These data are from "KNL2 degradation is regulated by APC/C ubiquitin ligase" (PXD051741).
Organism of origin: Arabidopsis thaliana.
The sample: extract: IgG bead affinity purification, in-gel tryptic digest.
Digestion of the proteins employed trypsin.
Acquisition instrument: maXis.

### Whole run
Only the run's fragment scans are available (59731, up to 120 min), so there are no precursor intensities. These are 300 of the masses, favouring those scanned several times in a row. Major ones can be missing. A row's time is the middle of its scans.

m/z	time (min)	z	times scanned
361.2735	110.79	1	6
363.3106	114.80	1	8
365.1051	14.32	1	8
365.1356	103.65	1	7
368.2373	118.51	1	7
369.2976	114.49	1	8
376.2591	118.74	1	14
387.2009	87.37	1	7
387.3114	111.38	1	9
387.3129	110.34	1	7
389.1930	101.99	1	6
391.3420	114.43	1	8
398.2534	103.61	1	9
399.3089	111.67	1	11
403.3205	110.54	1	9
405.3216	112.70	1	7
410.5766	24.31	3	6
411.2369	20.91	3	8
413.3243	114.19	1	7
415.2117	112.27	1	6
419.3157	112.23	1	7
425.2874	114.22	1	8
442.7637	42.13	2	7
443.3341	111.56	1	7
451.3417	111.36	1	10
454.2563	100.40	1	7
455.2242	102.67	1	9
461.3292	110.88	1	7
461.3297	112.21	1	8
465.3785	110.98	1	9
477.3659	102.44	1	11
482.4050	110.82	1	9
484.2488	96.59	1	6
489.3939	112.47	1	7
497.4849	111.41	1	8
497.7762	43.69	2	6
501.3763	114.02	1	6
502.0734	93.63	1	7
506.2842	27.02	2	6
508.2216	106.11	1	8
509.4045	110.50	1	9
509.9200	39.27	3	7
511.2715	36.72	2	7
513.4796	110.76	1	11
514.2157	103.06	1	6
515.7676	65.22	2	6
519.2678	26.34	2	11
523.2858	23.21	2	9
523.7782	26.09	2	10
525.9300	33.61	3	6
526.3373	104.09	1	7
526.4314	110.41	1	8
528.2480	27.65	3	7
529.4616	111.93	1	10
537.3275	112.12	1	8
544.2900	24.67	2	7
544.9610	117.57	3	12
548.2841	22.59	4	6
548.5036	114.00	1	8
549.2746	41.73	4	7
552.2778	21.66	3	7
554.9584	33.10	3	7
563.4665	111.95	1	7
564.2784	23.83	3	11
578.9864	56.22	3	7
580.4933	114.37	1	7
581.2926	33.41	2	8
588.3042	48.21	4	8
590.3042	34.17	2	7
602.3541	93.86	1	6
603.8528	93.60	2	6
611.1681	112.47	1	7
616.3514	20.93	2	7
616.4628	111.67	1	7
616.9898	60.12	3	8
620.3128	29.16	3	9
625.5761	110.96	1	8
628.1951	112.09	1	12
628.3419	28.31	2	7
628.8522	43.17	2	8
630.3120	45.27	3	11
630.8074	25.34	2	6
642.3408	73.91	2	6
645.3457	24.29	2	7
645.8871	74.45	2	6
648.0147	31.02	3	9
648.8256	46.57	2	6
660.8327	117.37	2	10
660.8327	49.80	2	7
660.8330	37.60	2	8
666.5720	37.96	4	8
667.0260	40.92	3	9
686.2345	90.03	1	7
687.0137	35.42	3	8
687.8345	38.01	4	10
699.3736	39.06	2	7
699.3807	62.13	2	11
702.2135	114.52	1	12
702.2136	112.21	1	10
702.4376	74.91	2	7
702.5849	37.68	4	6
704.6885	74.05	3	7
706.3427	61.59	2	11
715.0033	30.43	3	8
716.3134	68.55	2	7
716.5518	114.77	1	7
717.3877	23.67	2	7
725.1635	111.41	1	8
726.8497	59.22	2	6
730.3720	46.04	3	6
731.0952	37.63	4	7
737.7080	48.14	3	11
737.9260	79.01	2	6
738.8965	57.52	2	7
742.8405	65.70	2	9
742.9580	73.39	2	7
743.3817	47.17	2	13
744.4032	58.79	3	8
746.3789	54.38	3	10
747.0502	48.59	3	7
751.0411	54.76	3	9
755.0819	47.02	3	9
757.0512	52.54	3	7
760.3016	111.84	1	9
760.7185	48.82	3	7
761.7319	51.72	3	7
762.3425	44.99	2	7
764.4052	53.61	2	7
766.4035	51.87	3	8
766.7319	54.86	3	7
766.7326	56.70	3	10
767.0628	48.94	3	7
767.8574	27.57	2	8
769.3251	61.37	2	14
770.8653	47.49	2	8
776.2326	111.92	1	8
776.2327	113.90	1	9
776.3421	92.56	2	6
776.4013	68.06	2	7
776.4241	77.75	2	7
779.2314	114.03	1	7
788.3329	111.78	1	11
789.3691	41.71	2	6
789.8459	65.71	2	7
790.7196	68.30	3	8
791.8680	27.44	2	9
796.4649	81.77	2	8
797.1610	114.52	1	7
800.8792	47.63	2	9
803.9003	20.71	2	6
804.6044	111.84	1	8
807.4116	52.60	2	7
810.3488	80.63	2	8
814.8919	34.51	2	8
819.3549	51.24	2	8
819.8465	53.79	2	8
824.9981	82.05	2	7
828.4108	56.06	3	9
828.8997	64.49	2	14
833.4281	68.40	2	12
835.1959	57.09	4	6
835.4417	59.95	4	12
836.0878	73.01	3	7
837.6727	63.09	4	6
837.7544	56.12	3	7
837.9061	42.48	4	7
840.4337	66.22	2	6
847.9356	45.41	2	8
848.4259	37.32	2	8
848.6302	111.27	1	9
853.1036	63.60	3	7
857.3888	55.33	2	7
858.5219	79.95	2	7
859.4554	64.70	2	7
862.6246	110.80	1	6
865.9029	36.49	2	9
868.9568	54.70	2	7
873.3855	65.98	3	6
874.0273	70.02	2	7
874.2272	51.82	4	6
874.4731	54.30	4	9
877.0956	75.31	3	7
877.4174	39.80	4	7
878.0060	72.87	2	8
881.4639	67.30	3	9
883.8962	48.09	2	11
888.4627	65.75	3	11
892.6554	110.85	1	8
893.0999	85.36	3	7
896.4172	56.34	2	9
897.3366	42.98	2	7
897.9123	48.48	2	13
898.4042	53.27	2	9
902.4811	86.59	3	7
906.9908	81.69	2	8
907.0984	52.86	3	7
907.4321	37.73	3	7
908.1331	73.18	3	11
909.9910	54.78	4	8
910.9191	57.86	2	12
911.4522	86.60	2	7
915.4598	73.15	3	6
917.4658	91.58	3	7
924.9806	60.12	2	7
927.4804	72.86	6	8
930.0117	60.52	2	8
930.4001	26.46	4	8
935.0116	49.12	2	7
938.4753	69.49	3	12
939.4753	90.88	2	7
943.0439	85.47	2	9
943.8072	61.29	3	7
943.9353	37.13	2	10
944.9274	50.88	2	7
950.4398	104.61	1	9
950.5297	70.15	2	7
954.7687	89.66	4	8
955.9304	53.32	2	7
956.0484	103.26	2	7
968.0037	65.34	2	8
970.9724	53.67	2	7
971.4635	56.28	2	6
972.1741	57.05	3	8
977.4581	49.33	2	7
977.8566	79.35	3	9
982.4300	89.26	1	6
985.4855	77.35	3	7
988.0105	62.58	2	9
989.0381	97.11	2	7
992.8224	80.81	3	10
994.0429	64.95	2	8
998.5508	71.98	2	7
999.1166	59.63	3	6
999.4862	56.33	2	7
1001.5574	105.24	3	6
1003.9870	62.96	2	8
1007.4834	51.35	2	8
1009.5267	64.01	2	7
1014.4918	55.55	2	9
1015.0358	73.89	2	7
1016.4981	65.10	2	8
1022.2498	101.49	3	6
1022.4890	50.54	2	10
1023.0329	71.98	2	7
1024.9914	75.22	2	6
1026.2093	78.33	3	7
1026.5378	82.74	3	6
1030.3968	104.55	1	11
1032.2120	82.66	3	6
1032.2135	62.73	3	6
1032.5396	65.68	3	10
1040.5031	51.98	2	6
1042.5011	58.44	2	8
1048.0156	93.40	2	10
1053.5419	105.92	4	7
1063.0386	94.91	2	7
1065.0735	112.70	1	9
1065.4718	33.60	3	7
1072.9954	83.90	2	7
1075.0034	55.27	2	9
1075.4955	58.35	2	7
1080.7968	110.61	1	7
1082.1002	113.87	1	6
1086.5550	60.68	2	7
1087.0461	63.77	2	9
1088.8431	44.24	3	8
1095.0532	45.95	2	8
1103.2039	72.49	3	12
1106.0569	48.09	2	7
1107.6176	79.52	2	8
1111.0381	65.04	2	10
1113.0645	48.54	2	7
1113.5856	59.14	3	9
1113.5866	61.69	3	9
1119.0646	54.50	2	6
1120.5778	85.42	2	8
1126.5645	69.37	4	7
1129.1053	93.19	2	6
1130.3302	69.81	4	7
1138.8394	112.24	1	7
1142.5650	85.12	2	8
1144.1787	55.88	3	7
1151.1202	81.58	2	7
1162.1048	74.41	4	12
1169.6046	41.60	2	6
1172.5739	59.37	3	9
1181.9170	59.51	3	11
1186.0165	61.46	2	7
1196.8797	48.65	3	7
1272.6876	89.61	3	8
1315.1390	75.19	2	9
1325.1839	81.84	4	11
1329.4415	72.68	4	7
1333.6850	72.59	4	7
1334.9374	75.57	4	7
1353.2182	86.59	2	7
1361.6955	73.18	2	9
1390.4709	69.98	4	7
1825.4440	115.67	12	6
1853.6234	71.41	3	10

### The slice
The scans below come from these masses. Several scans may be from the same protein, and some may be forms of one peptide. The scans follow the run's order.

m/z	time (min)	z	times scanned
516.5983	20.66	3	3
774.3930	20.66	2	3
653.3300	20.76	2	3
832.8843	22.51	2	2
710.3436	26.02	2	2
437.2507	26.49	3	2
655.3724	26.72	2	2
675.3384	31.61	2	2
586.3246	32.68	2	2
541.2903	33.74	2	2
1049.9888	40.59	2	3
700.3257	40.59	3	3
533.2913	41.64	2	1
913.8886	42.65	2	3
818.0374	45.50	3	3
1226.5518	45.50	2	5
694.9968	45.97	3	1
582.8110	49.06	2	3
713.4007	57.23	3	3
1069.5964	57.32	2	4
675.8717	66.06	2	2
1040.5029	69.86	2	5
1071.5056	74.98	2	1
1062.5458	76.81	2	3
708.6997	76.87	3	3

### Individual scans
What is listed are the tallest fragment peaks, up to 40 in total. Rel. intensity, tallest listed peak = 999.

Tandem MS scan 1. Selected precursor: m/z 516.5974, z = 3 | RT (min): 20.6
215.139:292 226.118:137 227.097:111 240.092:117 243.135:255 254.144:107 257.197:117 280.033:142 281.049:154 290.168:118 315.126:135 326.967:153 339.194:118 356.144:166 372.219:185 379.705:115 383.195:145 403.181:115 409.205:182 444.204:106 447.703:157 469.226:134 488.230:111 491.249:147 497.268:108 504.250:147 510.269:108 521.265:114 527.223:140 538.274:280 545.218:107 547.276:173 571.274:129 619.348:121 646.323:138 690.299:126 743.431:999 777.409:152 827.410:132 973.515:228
Match: LESASSTEPEELKK [good, 90%]
Peak labels: 215.139: a2, 243.135: b2, 257.197: y2-18, 356.144: int(EPE), 372.219: y6^2+, 383.195: b4-18, 488.230: b5, 743.431: y6, 973.515: y8

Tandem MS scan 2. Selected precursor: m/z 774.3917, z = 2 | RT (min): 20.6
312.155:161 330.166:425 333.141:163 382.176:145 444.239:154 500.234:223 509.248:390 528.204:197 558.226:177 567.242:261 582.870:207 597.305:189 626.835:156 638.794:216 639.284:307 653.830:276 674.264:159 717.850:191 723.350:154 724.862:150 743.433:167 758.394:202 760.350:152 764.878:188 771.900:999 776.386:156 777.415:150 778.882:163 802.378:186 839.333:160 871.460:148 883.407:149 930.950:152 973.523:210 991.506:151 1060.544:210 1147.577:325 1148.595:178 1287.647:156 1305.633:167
Match: LESASSTEPEELKK [firm, 99%]
Peak labels: 312.155: b3-18, 330.166: b3, 333.141: int(SASS), 717.850: y13^2+, 743.433: y6, 973.523: y8, 1060.544: y9, 1147.577: y10, 1287.647: y12-18, 1305.633: y12

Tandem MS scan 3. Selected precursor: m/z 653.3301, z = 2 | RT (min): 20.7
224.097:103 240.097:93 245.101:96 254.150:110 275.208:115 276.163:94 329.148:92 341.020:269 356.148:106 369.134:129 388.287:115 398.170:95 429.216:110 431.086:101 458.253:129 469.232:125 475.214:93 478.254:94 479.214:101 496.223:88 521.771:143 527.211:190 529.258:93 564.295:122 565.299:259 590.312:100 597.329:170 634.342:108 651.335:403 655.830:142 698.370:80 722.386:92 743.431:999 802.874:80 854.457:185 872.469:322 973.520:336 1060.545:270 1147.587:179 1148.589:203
Relative to scan 2, the neutral mass is about 242.12 Da lighter. Shared peaks include that scan's y6, y8, y9 and y10.
Match: SASSTEPEELKK [firm, 99%]
Peak labels: 275.208: y2, 356.148: int(EPE), 388.287: y3, 469.232: int(PEEL), 478.254: y8-18^2+, 521.771: y9-18^2+, 565.299: y10-18^2+, 743.431: y6, 854.457: y7-18, 872.469: y7, 973.520: y8, 1060.545: y9, 1147.587: y10, 1148.589: y10 iso1

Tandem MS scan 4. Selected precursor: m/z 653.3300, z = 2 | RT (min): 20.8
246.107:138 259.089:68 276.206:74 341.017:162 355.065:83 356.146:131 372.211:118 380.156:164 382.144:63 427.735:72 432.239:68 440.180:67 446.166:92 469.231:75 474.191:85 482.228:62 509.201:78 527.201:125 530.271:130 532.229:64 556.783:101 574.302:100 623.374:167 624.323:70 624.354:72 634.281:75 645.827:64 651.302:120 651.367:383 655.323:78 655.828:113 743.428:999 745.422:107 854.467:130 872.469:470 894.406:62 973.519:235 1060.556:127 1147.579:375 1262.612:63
The same precursor as scan 3 and at about the same time. The peaks in common include that scan's y6, y7, y8, y9 and y10.
Match: SASSTEPEELKK [good, 90%]
Peak labels: 246.107: b3, 356.146: int(EPE), 427.735: y7-18^2+, 469.231: int(PEEL), 574.302: y10^2+, 743.428: y6, 854.467: y7-18, 872.469: y7, 973.519: y8, 1060.556: y9, 1147.579: y10

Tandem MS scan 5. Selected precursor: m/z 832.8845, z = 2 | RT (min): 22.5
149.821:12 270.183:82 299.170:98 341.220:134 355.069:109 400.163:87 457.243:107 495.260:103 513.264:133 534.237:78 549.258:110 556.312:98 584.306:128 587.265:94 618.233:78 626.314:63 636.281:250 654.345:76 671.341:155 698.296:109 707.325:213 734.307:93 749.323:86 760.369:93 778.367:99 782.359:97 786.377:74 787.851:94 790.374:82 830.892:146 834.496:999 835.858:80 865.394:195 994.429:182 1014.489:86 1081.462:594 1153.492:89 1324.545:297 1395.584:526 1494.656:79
Match: VAVAGDASESAASESGEK [firm, 99%]
Peak labels: 270.183: b3, 299.170: int(AVAG), 341.220: b4, 495.260: b6-18, 513.264: b6, 549.258: y5, 556.312: a7, 584.306: b7, 636.281: y6, 671.341: b8, 698.296: y15^2+, 707.325: y7, 778.367: y8, 782.359: b9-18, 865.394: y9, 994.429: y10, 1081.462: y11, 1324.545: y14, 1395.584: y15, 1494.656: y16

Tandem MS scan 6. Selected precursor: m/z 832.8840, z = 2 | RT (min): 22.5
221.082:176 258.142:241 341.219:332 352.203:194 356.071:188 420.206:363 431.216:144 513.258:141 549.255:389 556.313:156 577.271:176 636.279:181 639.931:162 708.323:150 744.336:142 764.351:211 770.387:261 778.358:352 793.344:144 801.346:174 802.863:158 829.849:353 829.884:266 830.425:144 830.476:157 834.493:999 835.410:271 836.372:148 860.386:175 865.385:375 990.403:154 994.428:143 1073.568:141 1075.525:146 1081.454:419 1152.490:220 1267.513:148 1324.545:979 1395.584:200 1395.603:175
Same precursor as scan 5 and at about the same time. The peaks in common include scan 5's y5, y6, y8, y9, y10, y11, y14 and y15.
Match: VAVAGDASESAASESGEK [firm, 99%]
Peak labels: 258.142: y2-18, 341.219: b4, 420.206: y4, 513.258: b6, 549.255: y5, 636.279: y6, 778.358: y8, 865.385: y9, 994.428: y10, 1081.454: y11, 1152.490: y12, 1267.513: y13, 1324.545: y14, 1395.584: y15

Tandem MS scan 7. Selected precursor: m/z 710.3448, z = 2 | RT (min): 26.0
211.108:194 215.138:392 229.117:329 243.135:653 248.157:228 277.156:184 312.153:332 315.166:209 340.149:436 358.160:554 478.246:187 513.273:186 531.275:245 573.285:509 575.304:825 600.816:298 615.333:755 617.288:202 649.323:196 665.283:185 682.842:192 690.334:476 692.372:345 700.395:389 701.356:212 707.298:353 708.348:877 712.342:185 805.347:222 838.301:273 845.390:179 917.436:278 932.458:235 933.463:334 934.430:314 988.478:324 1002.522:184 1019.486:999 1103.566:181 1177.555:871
Compared with scan 2, this peptide measures about 128.09 Da lighter. Moved by the same mass: that scan's y6 to 615.333 (y5 here), y9 to 932.458 (y8 here), y10 to 1019.486 (y9 here), y12 to 1177.555 (y11 here).
Match: LESASSTEPEELK [good, 90%]
Peak labels: 215.138: a2, 243.135: b2, 312.153: b3-18, 615.333: y5, 805.347: b8, 932.458: y8, 1019.486: y9, 1177.555: y11

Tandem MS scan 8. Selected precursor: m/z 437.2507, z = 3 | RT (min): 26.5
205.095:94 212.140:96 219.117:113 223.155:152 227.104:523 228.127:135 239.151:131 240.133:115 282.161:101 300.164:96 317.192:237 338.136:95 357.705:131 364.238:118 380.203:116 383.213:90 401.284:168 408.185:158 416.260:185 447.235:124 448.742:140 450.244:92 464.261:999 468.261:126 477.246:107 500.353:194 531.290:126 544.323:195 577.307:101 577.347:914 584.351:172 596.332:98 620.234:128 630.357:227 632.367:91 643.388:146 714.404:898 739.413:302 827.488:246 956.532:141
Match: KQPEIHLFAAR [firm, 99%]
Peak labels: 227.104: int(PE), 239.151: b2-18, 240.133: b2-17, 300.164: y3-17, 317.192: y3, 357.705: y6^2+, 447.235: y4-17, 464.261: y4, 477.246: int(PEIH), 577.347: y5, 714.404: y6, 827.488: y7, 956.532: y8

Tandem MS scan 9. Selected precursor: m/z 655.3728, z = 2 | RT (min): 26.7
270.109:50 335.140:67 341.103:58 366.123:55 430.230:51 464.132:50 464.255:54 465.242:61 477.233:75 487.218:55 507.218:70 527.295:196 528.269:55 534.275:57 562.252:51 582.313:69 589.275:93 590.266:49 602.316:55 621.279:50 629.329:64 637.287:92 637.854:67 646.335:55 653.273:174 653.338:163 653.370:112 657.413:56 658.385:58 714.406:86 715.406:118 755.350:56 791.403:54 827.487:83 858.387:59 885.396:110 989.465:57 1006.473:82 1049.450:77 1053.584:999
Match: KQPEIHLFAAR [good, 90%]
Peak labels: 465.242: b4-18, 527.295: y9^2+, 582.313: y10-18^2+, 714.406: y6, 827.487: y7, 1053.584: y9

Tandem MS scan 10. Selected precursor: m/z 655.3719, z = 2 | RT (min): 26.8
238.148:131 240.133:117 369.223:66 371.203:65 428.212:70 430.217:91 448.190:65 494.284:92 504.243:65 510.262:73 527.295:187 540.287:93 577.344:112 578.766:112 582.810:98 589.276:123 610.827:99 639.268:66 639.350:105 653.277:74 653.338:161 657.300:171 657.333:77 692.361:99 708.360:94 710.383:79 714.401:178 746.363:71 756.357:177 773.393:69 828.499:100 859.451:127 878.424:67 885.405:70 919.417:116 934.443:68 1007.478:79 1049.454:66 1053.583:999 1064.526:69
The same precursor as scan 9 and at about the same time. Recurring here: that scan's y6, y9 and y9^2+.
Match: KQPEIHLFAAR [good, 90%]
Peak labels: 240.133: b2-17, 527.295: y9^2+, 577.344: y5, 582.810: y10-17^2+, 714.401: y6, 1053.583: y9

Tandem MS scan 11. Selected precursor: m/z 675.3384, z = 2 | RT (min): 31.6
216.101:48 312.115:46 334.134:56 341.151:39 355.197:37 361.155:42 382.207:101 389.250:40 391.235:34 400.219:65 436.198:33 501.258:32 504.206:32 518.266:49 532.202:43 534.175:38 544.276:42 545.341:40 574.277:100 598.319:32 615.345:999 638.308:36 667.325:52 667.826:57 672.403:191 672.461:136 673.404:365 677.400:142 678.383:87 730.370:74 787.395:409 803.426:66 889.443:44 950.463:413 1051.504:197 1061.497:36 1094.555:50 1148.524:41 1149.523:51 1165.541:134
Match: AINTYGDPETIR [firm, 99%]
Peak labels: 382.207: b4-18, 389.250: y3, 400.219: b4, 574.277: y10-18^2+, 598.319: y5-17, 615.345: y5, 730.370: y6, 787.395: y7, 950.463: y8, 1051.504: y9, 1148.524: y10-17, 1149.523: y10-17 iso1, 1165.541: y10

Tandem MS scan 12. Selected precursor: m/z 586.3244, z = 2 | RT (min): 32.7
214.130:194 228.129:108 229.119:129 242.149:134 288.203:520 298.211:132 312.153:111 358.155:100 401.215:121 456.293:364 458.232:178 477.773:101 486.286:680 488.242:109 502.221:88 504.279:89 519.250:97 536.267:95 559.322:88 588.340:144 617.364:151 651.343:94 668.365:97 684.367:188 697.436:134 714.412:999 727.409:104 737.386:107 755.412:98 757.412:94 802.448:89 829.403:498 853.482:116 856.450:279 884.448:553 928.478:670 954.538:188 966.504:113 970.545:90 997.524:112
Match: AETRPLSELR [firm, 99%]
Peak labels: 288.203: y2, 458.232: b4, 477.773: y8-17^2+, 486.286: y8^2+, 504.279: y4, 617.364: y5, 651.343: b6-17, 668.365: b6, 714.412: y6, 727.409: a7, 737.386: b7-18, 755.412: b7, 853.482: y7-17, 856.450: a8, 884.448: b8, 954.538: y8-17, 997.524: b9

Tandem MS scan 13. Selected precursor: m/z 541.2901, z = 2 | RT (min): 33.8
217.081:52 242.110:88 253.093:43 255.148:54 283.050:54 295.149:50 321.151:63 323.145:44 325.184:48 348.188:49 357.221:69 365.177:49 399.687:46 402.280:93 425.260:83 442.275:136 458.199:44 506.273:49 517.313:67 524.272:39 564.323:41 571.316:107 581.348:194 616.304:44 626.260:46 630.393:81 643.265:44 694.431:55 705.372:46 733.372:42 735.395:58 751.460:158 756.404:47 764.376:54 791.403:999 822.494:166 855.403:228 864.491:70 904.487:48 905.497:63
Match: IIGYEM(+15.99)AIR [good, 90%]
Peak labels: 399.687: y6^2+, 442.275: y4-64, 506.273: y4, 571.316: y5-64, 791.403: y7-64, 855.403: y7, 904.487: y8-64

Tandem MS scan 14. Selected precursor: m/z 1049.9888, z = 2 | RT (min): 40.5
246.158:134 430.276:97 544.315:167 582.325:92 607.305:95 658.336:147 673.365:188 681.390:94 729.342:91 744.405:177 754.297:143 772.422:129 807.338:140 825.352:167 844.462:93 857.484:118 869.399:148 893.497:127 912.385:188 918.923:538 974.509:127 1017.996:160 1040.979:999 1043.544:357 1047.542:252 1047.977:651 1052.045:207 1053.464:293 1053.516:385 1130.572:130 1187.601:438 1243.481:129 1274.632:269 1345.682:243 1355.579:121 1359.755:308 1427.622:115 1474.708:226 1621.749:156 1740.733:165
Match: YVTNM(+15.99)EASGSADLAENALAR [firm, 99%]
Peak labels: 246.158: y2, 430.276: y4, 544.315: y5, 673.365: y6, 729.342: y15-17^2+, 744.405: y7, 754.297: b6, 807.338: b7-18, 825.352: b7, 857.484: y8, 912.385: b8, 918.923: y18^2+, 1017.996: parent-64^2+, 1040.979: parent-18^2+, 1043.544: y10, 1130.572: y11, 1187.601: y12, 1274.632: y13, 1345.682: y14, 1355.579: b13, 1474.708: y15, 1621.749: y16, 1740.733: b17

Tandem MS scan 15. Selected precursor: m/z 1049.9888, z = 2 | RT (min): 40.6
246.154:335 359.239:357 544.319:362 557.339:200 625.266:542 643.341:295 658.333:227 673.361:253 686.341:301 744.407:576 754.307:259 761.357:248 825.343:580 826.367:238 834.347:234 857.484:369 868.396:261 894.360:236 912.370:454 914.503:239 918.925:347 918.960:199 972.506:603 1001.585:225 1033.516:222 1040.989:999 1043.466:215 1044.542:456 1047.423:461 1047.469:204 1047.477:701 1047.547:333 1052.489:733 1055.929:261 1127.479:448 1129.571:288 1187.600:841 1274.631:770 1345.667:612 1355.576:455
The same precursor as scan 14 and at about the same time. Shared peaks include scan 14's y5, y6, y7, y8, y12, y13, y14 and y18^2+.
Match: YVTNM(+15.99)EASGSADLAENALAR [firm, 99%]
Peak labels: 246.154: y2, 359.239: y3, 544.319: y5, 625.266: b5, 673.361: y6, 744.407: y7, 754.307: b6, 825.343: b7, 857.484: y8, 868.396: y17^2+, 894.360: b8-18, 912.370: b8, 918.925: y18^2+, 972.506: y9, 1040.989: parent-18^2+, 1187.600: y12, 1274.631: y13, 1345.667: y14, 1355.576: b13

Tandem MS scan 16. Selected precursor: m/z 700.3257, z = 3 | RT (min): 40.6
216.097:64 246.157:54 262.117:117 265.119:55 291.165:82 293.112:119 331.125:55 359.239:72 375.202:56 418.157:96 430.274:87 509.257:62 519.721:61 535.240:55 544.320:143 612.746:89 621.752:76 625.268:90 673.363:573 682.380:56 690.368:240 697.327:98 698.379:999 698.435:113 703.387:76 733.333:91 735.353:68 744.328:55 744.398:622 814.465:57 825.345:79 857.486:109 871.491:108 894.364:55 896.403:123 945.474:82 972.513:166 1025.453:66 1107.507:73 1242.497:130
The same neutral mass as scan 14, at another charge and at about the same time. Recurring here: that scan's b7, y2, y4, y5, y6, y7 and y8.
Match: YVTNM(+15.99)EASGSADLAENALAR [firm, 99%]
Peak labels: 216.097: int(ASG), 246.157: y2, 331.125: int(GSAD), 359.239: y3, 430.274: y4, 544.320: y5, 625.268: b5, 673.363: y6, 744.398: y7, 825.345: b7, 857.486: y8, 894.364: b8-18, 972.513: y9, 1242.497: b12

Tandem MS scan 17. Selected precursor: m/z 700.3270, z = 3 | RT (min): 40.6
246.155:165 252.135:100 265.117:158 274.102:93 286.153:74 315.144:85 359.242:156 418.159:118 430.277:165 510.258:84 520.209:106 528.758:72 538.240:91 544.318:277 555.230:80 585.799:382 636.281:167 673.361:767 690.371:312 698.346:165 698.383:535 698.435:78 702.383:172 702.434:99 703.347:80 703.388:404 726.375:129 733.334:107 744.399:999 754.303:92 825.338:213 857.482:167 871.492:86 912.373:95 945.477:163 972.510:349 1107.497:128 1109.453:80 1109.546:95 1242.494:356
The same neutral mass as scan 14, at another charge and at about the same time. The peaks in common include that scan's b7, b8, y2, y4, y5, y6, y7 and y8.
Match: YVTNM(+15.99)EASGSADLAENALAR [firm, 99%]
Peak labels: 246.155: y2, 274.102: int(SAD), 359.242: y3, 430.277: y4, 544.318: y5, 673.361: y6, 744.399: y7, 754.303: b6, 825.338: b7, 857.482: y8, 912.373: b8, 972.510: y9, 1109.453: b11-18, 1242.494: b12

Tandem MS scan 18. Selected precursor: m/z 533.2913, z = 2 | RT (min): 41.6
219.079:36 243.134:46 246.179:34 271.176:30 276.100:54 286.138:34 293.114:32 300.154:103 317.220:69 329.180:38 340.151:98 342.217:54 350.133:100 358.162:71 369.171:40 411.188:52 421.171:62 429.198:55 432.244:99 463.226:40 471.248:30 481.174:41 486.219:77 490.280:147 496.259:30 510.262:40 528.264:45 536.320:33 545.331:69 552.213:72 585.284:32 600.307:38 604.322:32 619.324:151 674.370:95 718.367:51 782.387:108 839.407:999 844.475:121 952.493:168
Match: IIGYEMAIR [firm, 99%]
Peak labels: 271.176: y2-17, 293.114: int(YE), 342.217: y3-17, 350.133: int(GYE), 481.174: int(GYEM), 490.280: y4, 619.324: y5, 782.387: y6, 839.407: y7, 952.493: y8
Probable second peptide in the scan: SMGLELDAVK, charge 2, m/z 531.78; its peaks: 219.079: b2, 246.179: y2, 276.100: b3, 317.220: y3, 432.244: y4, 545.331: y5, 674.370: y6, 844.475: y8

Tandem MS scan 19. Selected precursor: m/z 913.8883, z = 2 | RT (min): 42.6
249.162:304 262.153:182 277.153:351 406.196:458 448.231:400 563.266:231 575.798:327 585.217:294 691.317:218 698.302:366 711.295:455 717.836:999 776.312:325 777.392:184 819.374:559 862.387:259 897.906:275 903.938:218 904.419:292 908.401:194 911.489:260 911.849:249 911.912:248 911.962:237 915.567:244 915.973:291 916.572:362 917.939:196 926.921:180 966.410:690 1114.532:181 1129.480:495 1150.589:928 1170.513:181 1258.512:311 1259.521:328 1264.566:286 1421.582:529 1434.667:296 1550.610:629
Match: YIEYEYM(+15.99)QQDWSR [firm, 99%]
Peak labels: 249.162: a2, 262.153: y2, 277.153: b2, 406.196: b3, 448.231: y3, 563.266: y4, 585.217: int(EYEY), 691.317: y5, 698.302: b5, 711.295: y10^2+, 819.374: y6, 966.410: y7, 1129.480: y8, 1258.512: y9, 1259.521: y9 iso1, 1421.582: y10, 1550.610: y11

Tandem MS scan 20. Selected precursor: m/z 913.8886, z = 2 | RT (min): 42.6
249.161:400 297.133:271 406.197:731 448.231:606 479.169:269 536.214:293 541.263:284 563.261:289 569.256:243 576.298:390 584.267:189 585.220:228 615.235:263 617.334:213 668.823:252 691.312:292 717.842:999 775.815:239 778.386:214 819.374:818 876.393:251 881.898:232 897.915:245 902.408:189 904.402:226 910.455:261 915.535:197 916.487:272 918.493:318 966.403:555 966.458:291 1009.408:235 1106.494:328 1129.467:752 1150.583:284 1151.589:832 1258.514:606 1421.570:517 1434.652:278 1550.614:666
Same precursor as scan 19 and at about the same time. The peaks in common include that scan's y4, y5, y6, y7, y8, y9, y10 and y11.
Match: YIEYEYM(+15.99)QQDWSR [firm, 99%]
Peak labels: 249.161: a2, 406.197: b3, 448.231: y3, 541.263: a4, 563.261: y4, 569.256: b4, 585.220: int(EYEY), 691.312: y5, 775.815: y11^2+, 819.374: y6, 902.408: y7-64, 966.403: y7, 1129.467: y8, 1258.514: y9, 1421.570: y10, 1550.614: y11

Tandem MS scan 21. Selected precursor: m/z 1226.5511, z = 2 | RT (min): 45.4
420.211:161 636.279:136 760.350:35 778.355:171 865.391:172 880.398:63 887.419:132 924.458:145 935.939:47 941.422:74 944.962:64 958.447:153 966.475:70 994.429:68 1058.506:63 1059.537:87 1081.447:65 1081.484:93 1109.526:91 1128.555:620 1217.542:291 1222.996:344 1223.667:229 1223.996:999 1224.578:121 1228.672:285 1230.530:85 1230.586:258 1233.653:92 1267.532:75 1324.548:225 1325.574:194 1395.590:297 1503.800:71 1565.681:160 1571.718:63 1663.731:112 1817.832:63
Relative to scan 5, the neutral mass is about 787.33 Da heavier. The peaks in common include scan 5's y6, y8, y9, y10, y11, y14 and y15. Moved by the same mass: scan 5's b4 to 1128.555 (b13 here).
Match: SAEESAAAAVAVAGDASESAASESGEK [good, 90%]
Peak labels: 420.211: y4, 636.279: y6, 760.350: y8-18, 778.355: y8, 865.391: y9, 887.419: b10, 958.447: b11, 994.429: y10, 1081.447: y11, 1128.555: b13, 1217.542: parent-18^2+, 1267.532: y13, 1324.548: y14, 1395.590: y15, 1565.681: y17

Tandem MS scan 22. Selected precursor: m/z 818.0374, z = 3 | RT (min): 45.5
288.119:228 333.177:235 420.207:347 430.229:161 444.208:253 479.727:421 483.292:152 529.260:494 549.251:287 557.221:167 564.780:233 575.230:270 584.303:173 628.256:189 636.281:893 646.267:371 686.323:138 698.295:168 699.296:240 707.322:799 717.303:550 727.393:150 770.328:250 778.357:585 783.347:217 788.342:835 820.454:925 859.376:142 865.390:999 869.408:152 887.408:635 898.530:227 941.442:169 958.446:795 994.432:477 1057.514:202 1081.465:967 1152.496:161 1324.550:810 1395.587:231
The same neutral mass as scan 21, at another charge and at about the same time. Recurring here: that scan's y4, y6, y8, y9, y10, y11, y14 and y15.
Match: SAEESAAAAVAVAGDASESAASESGEK [firm, 99%]
Peak labels: 288.119: b3, 333.177: y3, 420.207: y4, 549.251: y5, 557.221: b6-18, 575.230: b6, 628.256: b7-18, 636.281: y6, 646.267: b7, 698.295: y15^2+, 699.296: b8-18, 707.322: y7, 717.303: b8, 770.328: b9-18, 778.357: y8, 783.347: y17^2+, 788.342: b9, 865.390: y9, 887.408: b10, 958.446: b11, 994.432: y10, 1057.514: b12, 1081.465: y11, 1152.496: y12, 1324.550: y14, 1395.587: y15

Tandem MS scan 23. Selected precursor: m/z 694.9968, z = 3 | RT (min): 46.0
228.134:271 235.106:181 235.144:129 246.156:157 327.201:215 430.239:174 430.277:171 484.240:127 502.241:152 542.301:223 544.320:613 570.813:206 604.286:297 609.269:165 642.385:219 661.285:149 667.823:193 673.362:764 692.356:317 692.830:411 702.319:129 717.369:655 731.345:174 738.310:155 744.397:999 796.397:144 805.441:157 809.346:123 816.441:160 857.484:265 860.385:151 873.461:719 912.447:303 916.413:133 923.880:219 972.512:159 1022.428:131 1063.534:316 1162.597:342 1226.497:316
Against scan 16, the neutral mass is about 15.99 Da lighter. Recurring here: scan 16's y2, y4, y5, y6, y7, y8 and y9. Moved by the same mass: scan 16's b5 to 609.269, b7 to 809.346, b12 to 1226.497.
Match: YVTNMEASGSADLAENALAR [firm, 99%]
Peak labels: 235.144: a2, 246.156: y2, 430.277: y4, 544.320: y5, 609.269: b5, 673.362: y6, 738.310: b6, 744.397: y7, 809.346: b7, 857.484: y8, 972.512: y9, 1022.428: b10-18, 1226.497: b12

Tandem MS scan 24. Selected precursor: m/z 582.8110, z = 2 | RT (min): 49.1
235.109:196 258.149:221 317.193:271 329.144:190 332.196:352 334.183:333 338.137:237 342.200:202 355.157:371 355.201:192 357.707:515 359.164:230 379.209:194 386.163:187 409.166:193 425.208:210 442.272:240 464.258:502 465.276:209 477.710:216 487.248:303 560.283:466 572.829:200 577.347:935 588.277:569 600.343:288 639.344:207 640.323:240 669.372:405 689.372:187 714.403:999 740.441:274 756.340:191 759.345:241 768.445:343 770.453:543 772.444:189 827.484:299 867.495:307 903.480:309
Compared with scan 8, the neutral mass is about 145.12 Da lighter. Shared peaks include that scan's y3, y4, y5, y6, y6^2+ and y7.
Match: (-17.03)-QPEIHLFAAR [firm, 99%]
Peak labels: 317.193: y3, 332.196: int(LFA), 338.137: b3, 357.707: y6^2+, 464.258: y4, 487.248: b9-17^2+, 560.283: a5, 577.347: y5, 588.277: b5, 714.403: y6, 827.484: y7

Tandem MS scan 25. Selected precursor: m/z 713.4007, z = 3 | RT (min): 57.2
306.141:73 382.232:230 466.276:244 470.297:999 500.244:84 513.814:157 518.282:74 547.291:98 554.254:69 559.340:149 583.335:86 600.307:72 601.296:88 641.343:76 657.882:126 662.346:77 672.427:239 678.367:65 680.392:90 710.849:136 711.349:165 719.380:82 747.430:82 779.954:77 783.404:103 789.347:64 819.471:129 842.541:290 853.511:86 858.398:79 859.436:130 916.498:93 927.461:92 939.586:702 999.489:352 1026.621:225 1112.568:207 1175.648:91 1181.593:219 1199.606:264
Match: AAYQLVHSEISPGLLEAVIK [good, 90%]
Peak labels: 306.141: b3, 470.297: y9^2+, 500.244: b9^2+, 513.814: y10^2+, 547.291: b5, 559.340: y5, 600.307: b11^2+, 672.427: y6, 783.404: b7, 842.541: y8, 939.586: y9, 999.489: b9, 1026.621: y10, 1112.568: b10, 1181.593: b11-18, 1199.606: b11

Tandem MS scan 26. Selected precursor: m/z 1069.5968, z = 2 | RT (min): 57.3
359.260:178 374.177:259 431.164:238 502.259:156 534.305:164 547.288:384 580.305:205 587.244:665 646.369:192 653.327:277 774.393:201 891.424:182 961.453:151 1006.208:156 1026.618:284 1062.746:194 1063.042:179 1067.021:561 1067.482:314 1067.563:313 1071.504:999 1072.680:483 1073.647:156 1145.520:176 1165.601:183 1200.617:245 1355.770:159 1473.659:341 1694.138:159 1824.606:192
Match: AAYQLVHSEISPGLLEAVIK [tentative, 60%]
Peak labels: 359.260: y3, 547.288: b5, 1026.618: y10, 1355.770: y13

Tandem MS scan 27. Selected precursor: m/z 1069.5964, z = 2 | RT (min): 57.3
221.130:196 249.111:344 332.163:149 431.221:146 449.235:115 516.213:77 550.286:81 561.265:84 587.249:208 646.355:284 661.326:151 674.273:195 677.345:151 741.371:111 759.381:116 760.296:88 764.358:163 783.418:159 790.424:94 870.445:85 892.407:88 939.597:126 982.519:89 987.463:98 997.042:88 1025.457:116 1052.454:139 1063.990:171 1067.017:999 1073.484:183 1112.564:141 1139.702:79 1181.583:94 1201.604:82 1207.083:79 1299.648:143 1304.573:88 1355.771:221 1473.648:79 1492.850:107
Same neutral mass as scan 25, at another charge and at about the same time. Shared peaks include that scan's b7, b10 and y9.
Match: AAYQLVHSEISPGLLEAVIK [good, 90%]
Peak labels: 646.355: b6, 677.345: b13^2+, 783.418: b7, 790.424: b15^2+, 870.445: b8, 939.597: y9, 1112.564: b10, 1139.702: y11, 1181.583: b11-18, 1355.771: y13, 1492.850: y14

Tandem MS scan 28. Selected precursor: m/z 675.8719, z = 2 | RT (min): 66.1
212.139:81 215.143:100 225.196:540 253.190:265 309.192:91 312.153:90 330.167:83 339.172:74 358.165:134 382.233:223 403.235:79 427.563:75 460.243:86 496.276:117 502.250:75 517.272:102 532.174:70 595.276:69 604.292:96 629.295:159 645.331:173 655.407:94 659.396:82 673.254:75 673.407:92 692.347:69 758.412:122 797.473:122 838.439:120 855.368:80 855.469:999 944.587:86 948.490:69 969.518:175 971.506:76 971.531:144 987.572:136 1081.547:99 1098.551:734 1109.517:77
Match: (+26.02)-ILENPIQNLDR [good, 85%]
Peak labels: 225.196: a2, 253.190: b2, 382.233: b3, 496.276: b4, 517.272: y4, 645.331: y5, 758.412: y6, 838.439: y7-17, 855.469: y7, 969.518: y8, 1098.551: y9

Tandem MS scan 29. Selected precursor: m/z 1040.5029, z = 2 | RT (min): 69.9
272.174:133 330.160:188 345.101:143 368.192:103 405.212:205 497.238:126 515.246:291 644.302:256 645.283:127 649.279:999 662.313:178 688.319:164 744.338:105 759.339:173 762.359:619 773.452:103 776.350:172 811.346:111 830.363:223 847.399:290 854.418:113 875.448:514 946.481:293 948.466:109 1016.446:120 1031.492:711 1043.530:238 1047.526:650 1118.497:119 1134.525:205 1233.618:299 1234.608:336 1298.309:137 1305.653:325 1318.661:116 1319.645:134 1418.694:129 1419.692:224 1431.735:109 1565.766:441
Match: ANSLEFNAWTALIDETER [firm, 99%]
Peak labels: 368.192: b4-18, 405.212: y3, 497.238: b5-18, 515.246: b5, 644.302: b6-18, 645.283: b6-17, 649.279: y5, 662.313: b6, 744.338: y6-18, 759.339: b7-17, 762.359: y6, 776.350: b7, 830.363: b8-17, 847.399: b8, 875.448: y7, 946.481: y8, 1016.446: b9-17, 1031.492: parent-18^2+, 1047.526: y9, 1134.525: b10, 1233.618: y10, 1318.661: b12, 1418.694: y12, 1431.735: b13, 1565.766: y13

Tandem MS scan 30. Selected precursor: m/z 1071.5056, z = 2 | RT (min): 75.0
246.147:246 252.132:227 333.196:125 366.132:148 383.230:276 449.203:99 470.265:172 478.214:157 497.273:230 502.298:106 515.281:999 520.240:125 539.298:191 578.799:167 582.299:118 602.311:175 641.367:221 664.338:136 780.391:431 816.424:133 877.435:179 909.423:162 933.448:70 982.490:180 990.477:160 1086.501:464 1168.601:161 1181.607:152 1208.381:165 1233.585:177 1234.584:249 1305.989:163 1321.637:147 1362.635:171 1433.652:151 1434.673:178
Match: VYDAFLAEFPLC(+57.02)YGYWK [good, 90%]
Peak labels: 333.196: y2, 449.203: b4, 780.391: b7, 909.423: b8, 1086.501: y8, 1233.585: y9, 1234.584: y9 iso1, 1362.635: y10, 1433.652: y11

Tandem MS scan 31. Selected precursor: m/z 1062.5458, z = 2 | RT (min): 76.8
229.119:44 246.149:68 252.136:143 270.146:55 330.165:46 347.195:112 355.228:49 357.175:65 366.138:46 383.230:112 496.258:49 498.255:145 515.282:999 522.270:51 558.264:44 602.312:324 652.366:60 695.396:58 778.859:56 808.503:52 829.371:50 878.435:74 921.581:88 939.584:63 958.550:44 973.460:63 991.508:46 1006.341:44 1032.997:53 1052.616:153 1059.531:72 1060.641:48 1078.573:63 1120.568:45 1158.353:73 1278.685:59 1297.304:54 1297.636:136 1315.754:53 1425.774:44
Match: LGNLDDAFSLYEQVIAVEK [tentative, 60%]
Peak labels: 829.371: b8-17, 1078.573: y9, 1278.685: y11, 1425.774: y12

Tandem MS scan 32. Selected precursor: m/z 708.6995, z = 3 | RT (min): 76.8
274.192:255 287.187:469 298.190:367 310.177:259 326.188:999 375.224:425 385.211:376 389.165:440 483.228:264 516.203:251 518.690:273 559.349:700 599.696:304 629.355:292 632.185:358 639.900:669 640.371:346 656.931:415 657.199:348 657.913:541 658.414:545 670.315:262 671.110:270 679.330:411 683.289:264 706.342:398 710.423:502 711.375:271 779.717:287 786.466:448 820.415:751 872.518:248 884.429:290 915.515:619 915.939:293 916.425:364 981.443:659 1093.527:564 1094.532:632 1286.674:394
Match: LGNLDDAFSLYEQVIAVEK [good, 90%]
Peak labels: 375.224: y3, 559.349: y5, 658.414: y6, 786.466: y7, 915.515: y8

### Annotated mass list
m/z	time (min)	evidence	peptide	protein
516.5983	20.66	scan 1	LESASSTEPEELKK	PRP39-1
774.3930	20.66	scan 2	LESASSTEPEELKK	PRP39-1
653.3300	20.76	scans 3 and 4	SASSTEPEELKK	PRP39-1
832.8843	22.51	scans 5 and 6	VAVAGDASESAASESGEK	PRP39-1
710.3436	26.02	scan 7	LESASSTEPEELK	PRP39-1
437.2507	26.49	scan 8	KQPEIHLFAAR	PRP39-1
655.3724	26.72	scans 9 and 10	KQPEIHLFAAR	PRP39-1
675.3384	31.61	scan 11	AINTYGDPETIR	PRP39-1
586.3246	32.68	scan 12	AETRPLSELR	PRP39-1
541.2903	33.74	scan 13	IIGYEM(+15.99)AIR	PRP39-1
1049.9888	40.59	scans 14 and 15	YVTNM(+15.99)EASGSADLAENALAR	PRP39-1
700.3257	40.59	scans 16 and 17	YVTNM(+15.99)EASGSADLAENALAR	PRP39-1
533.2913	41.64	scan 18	IIGYEMAIR	PRP39-1
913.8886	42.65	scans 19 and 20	YIEYEYM(+15.99)QQDWSR	PRP39-1
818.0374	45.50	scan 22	SAEESAAAAVAVAGDASESAASESGEK	PRP39-1
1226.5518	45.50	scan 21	SAEESAAAAVAVAGDASESAASESGEK	PRP39-1
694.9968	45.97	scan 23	YVTNMEASGSADLAENALAR	PRP39-1
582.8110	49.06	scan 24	(-17.03)-QPEIHLFAAR	PRP39-1
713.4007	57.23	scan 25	AAYQLVHSEISPGLLEAVIK	PRP39-1
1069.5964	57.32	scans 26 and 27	AAYQLVHSEISPGLLEAVIK	PRP39-1
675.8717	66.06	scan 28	(+26.02)-ILENPIQNLDR	PRP39-1
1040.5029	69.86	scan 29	ANSLEFNAWTALIDETER	PRP39-1
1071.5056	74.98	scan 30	VYDAFLAEFPLC(+57.02)YGYWK	PRP39-1
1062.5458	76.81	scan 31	LGNLDDAFSLYEQVIAVEK (uncertain)	PRP39-1, if the peptide is right
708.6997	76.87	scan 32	LGNLDDAFSLYEQVIAVEK	PRP39-1

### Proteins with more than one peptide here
- Scans 1, 2, 3, 4, 5, 6, 7, 8, 9, 10, 11, 12, 13, 14, 15, 16, 17, 18, 19, 20, 21, 22, 23, 24, 25, 27, 28, 29, 30 and 32: 17 peptides of Pre-mRNA-processing factor 39-1 (PRP39-1, Q93ZR3). These scans cover residues 95-112, 124-140, 180-191, 214-226, 234-244, 253-289, 307-320, 339-347, 401-420, 428-438, 451-470 and 478-496 of its 768 residues. Scans 26 and 31 may belong here too.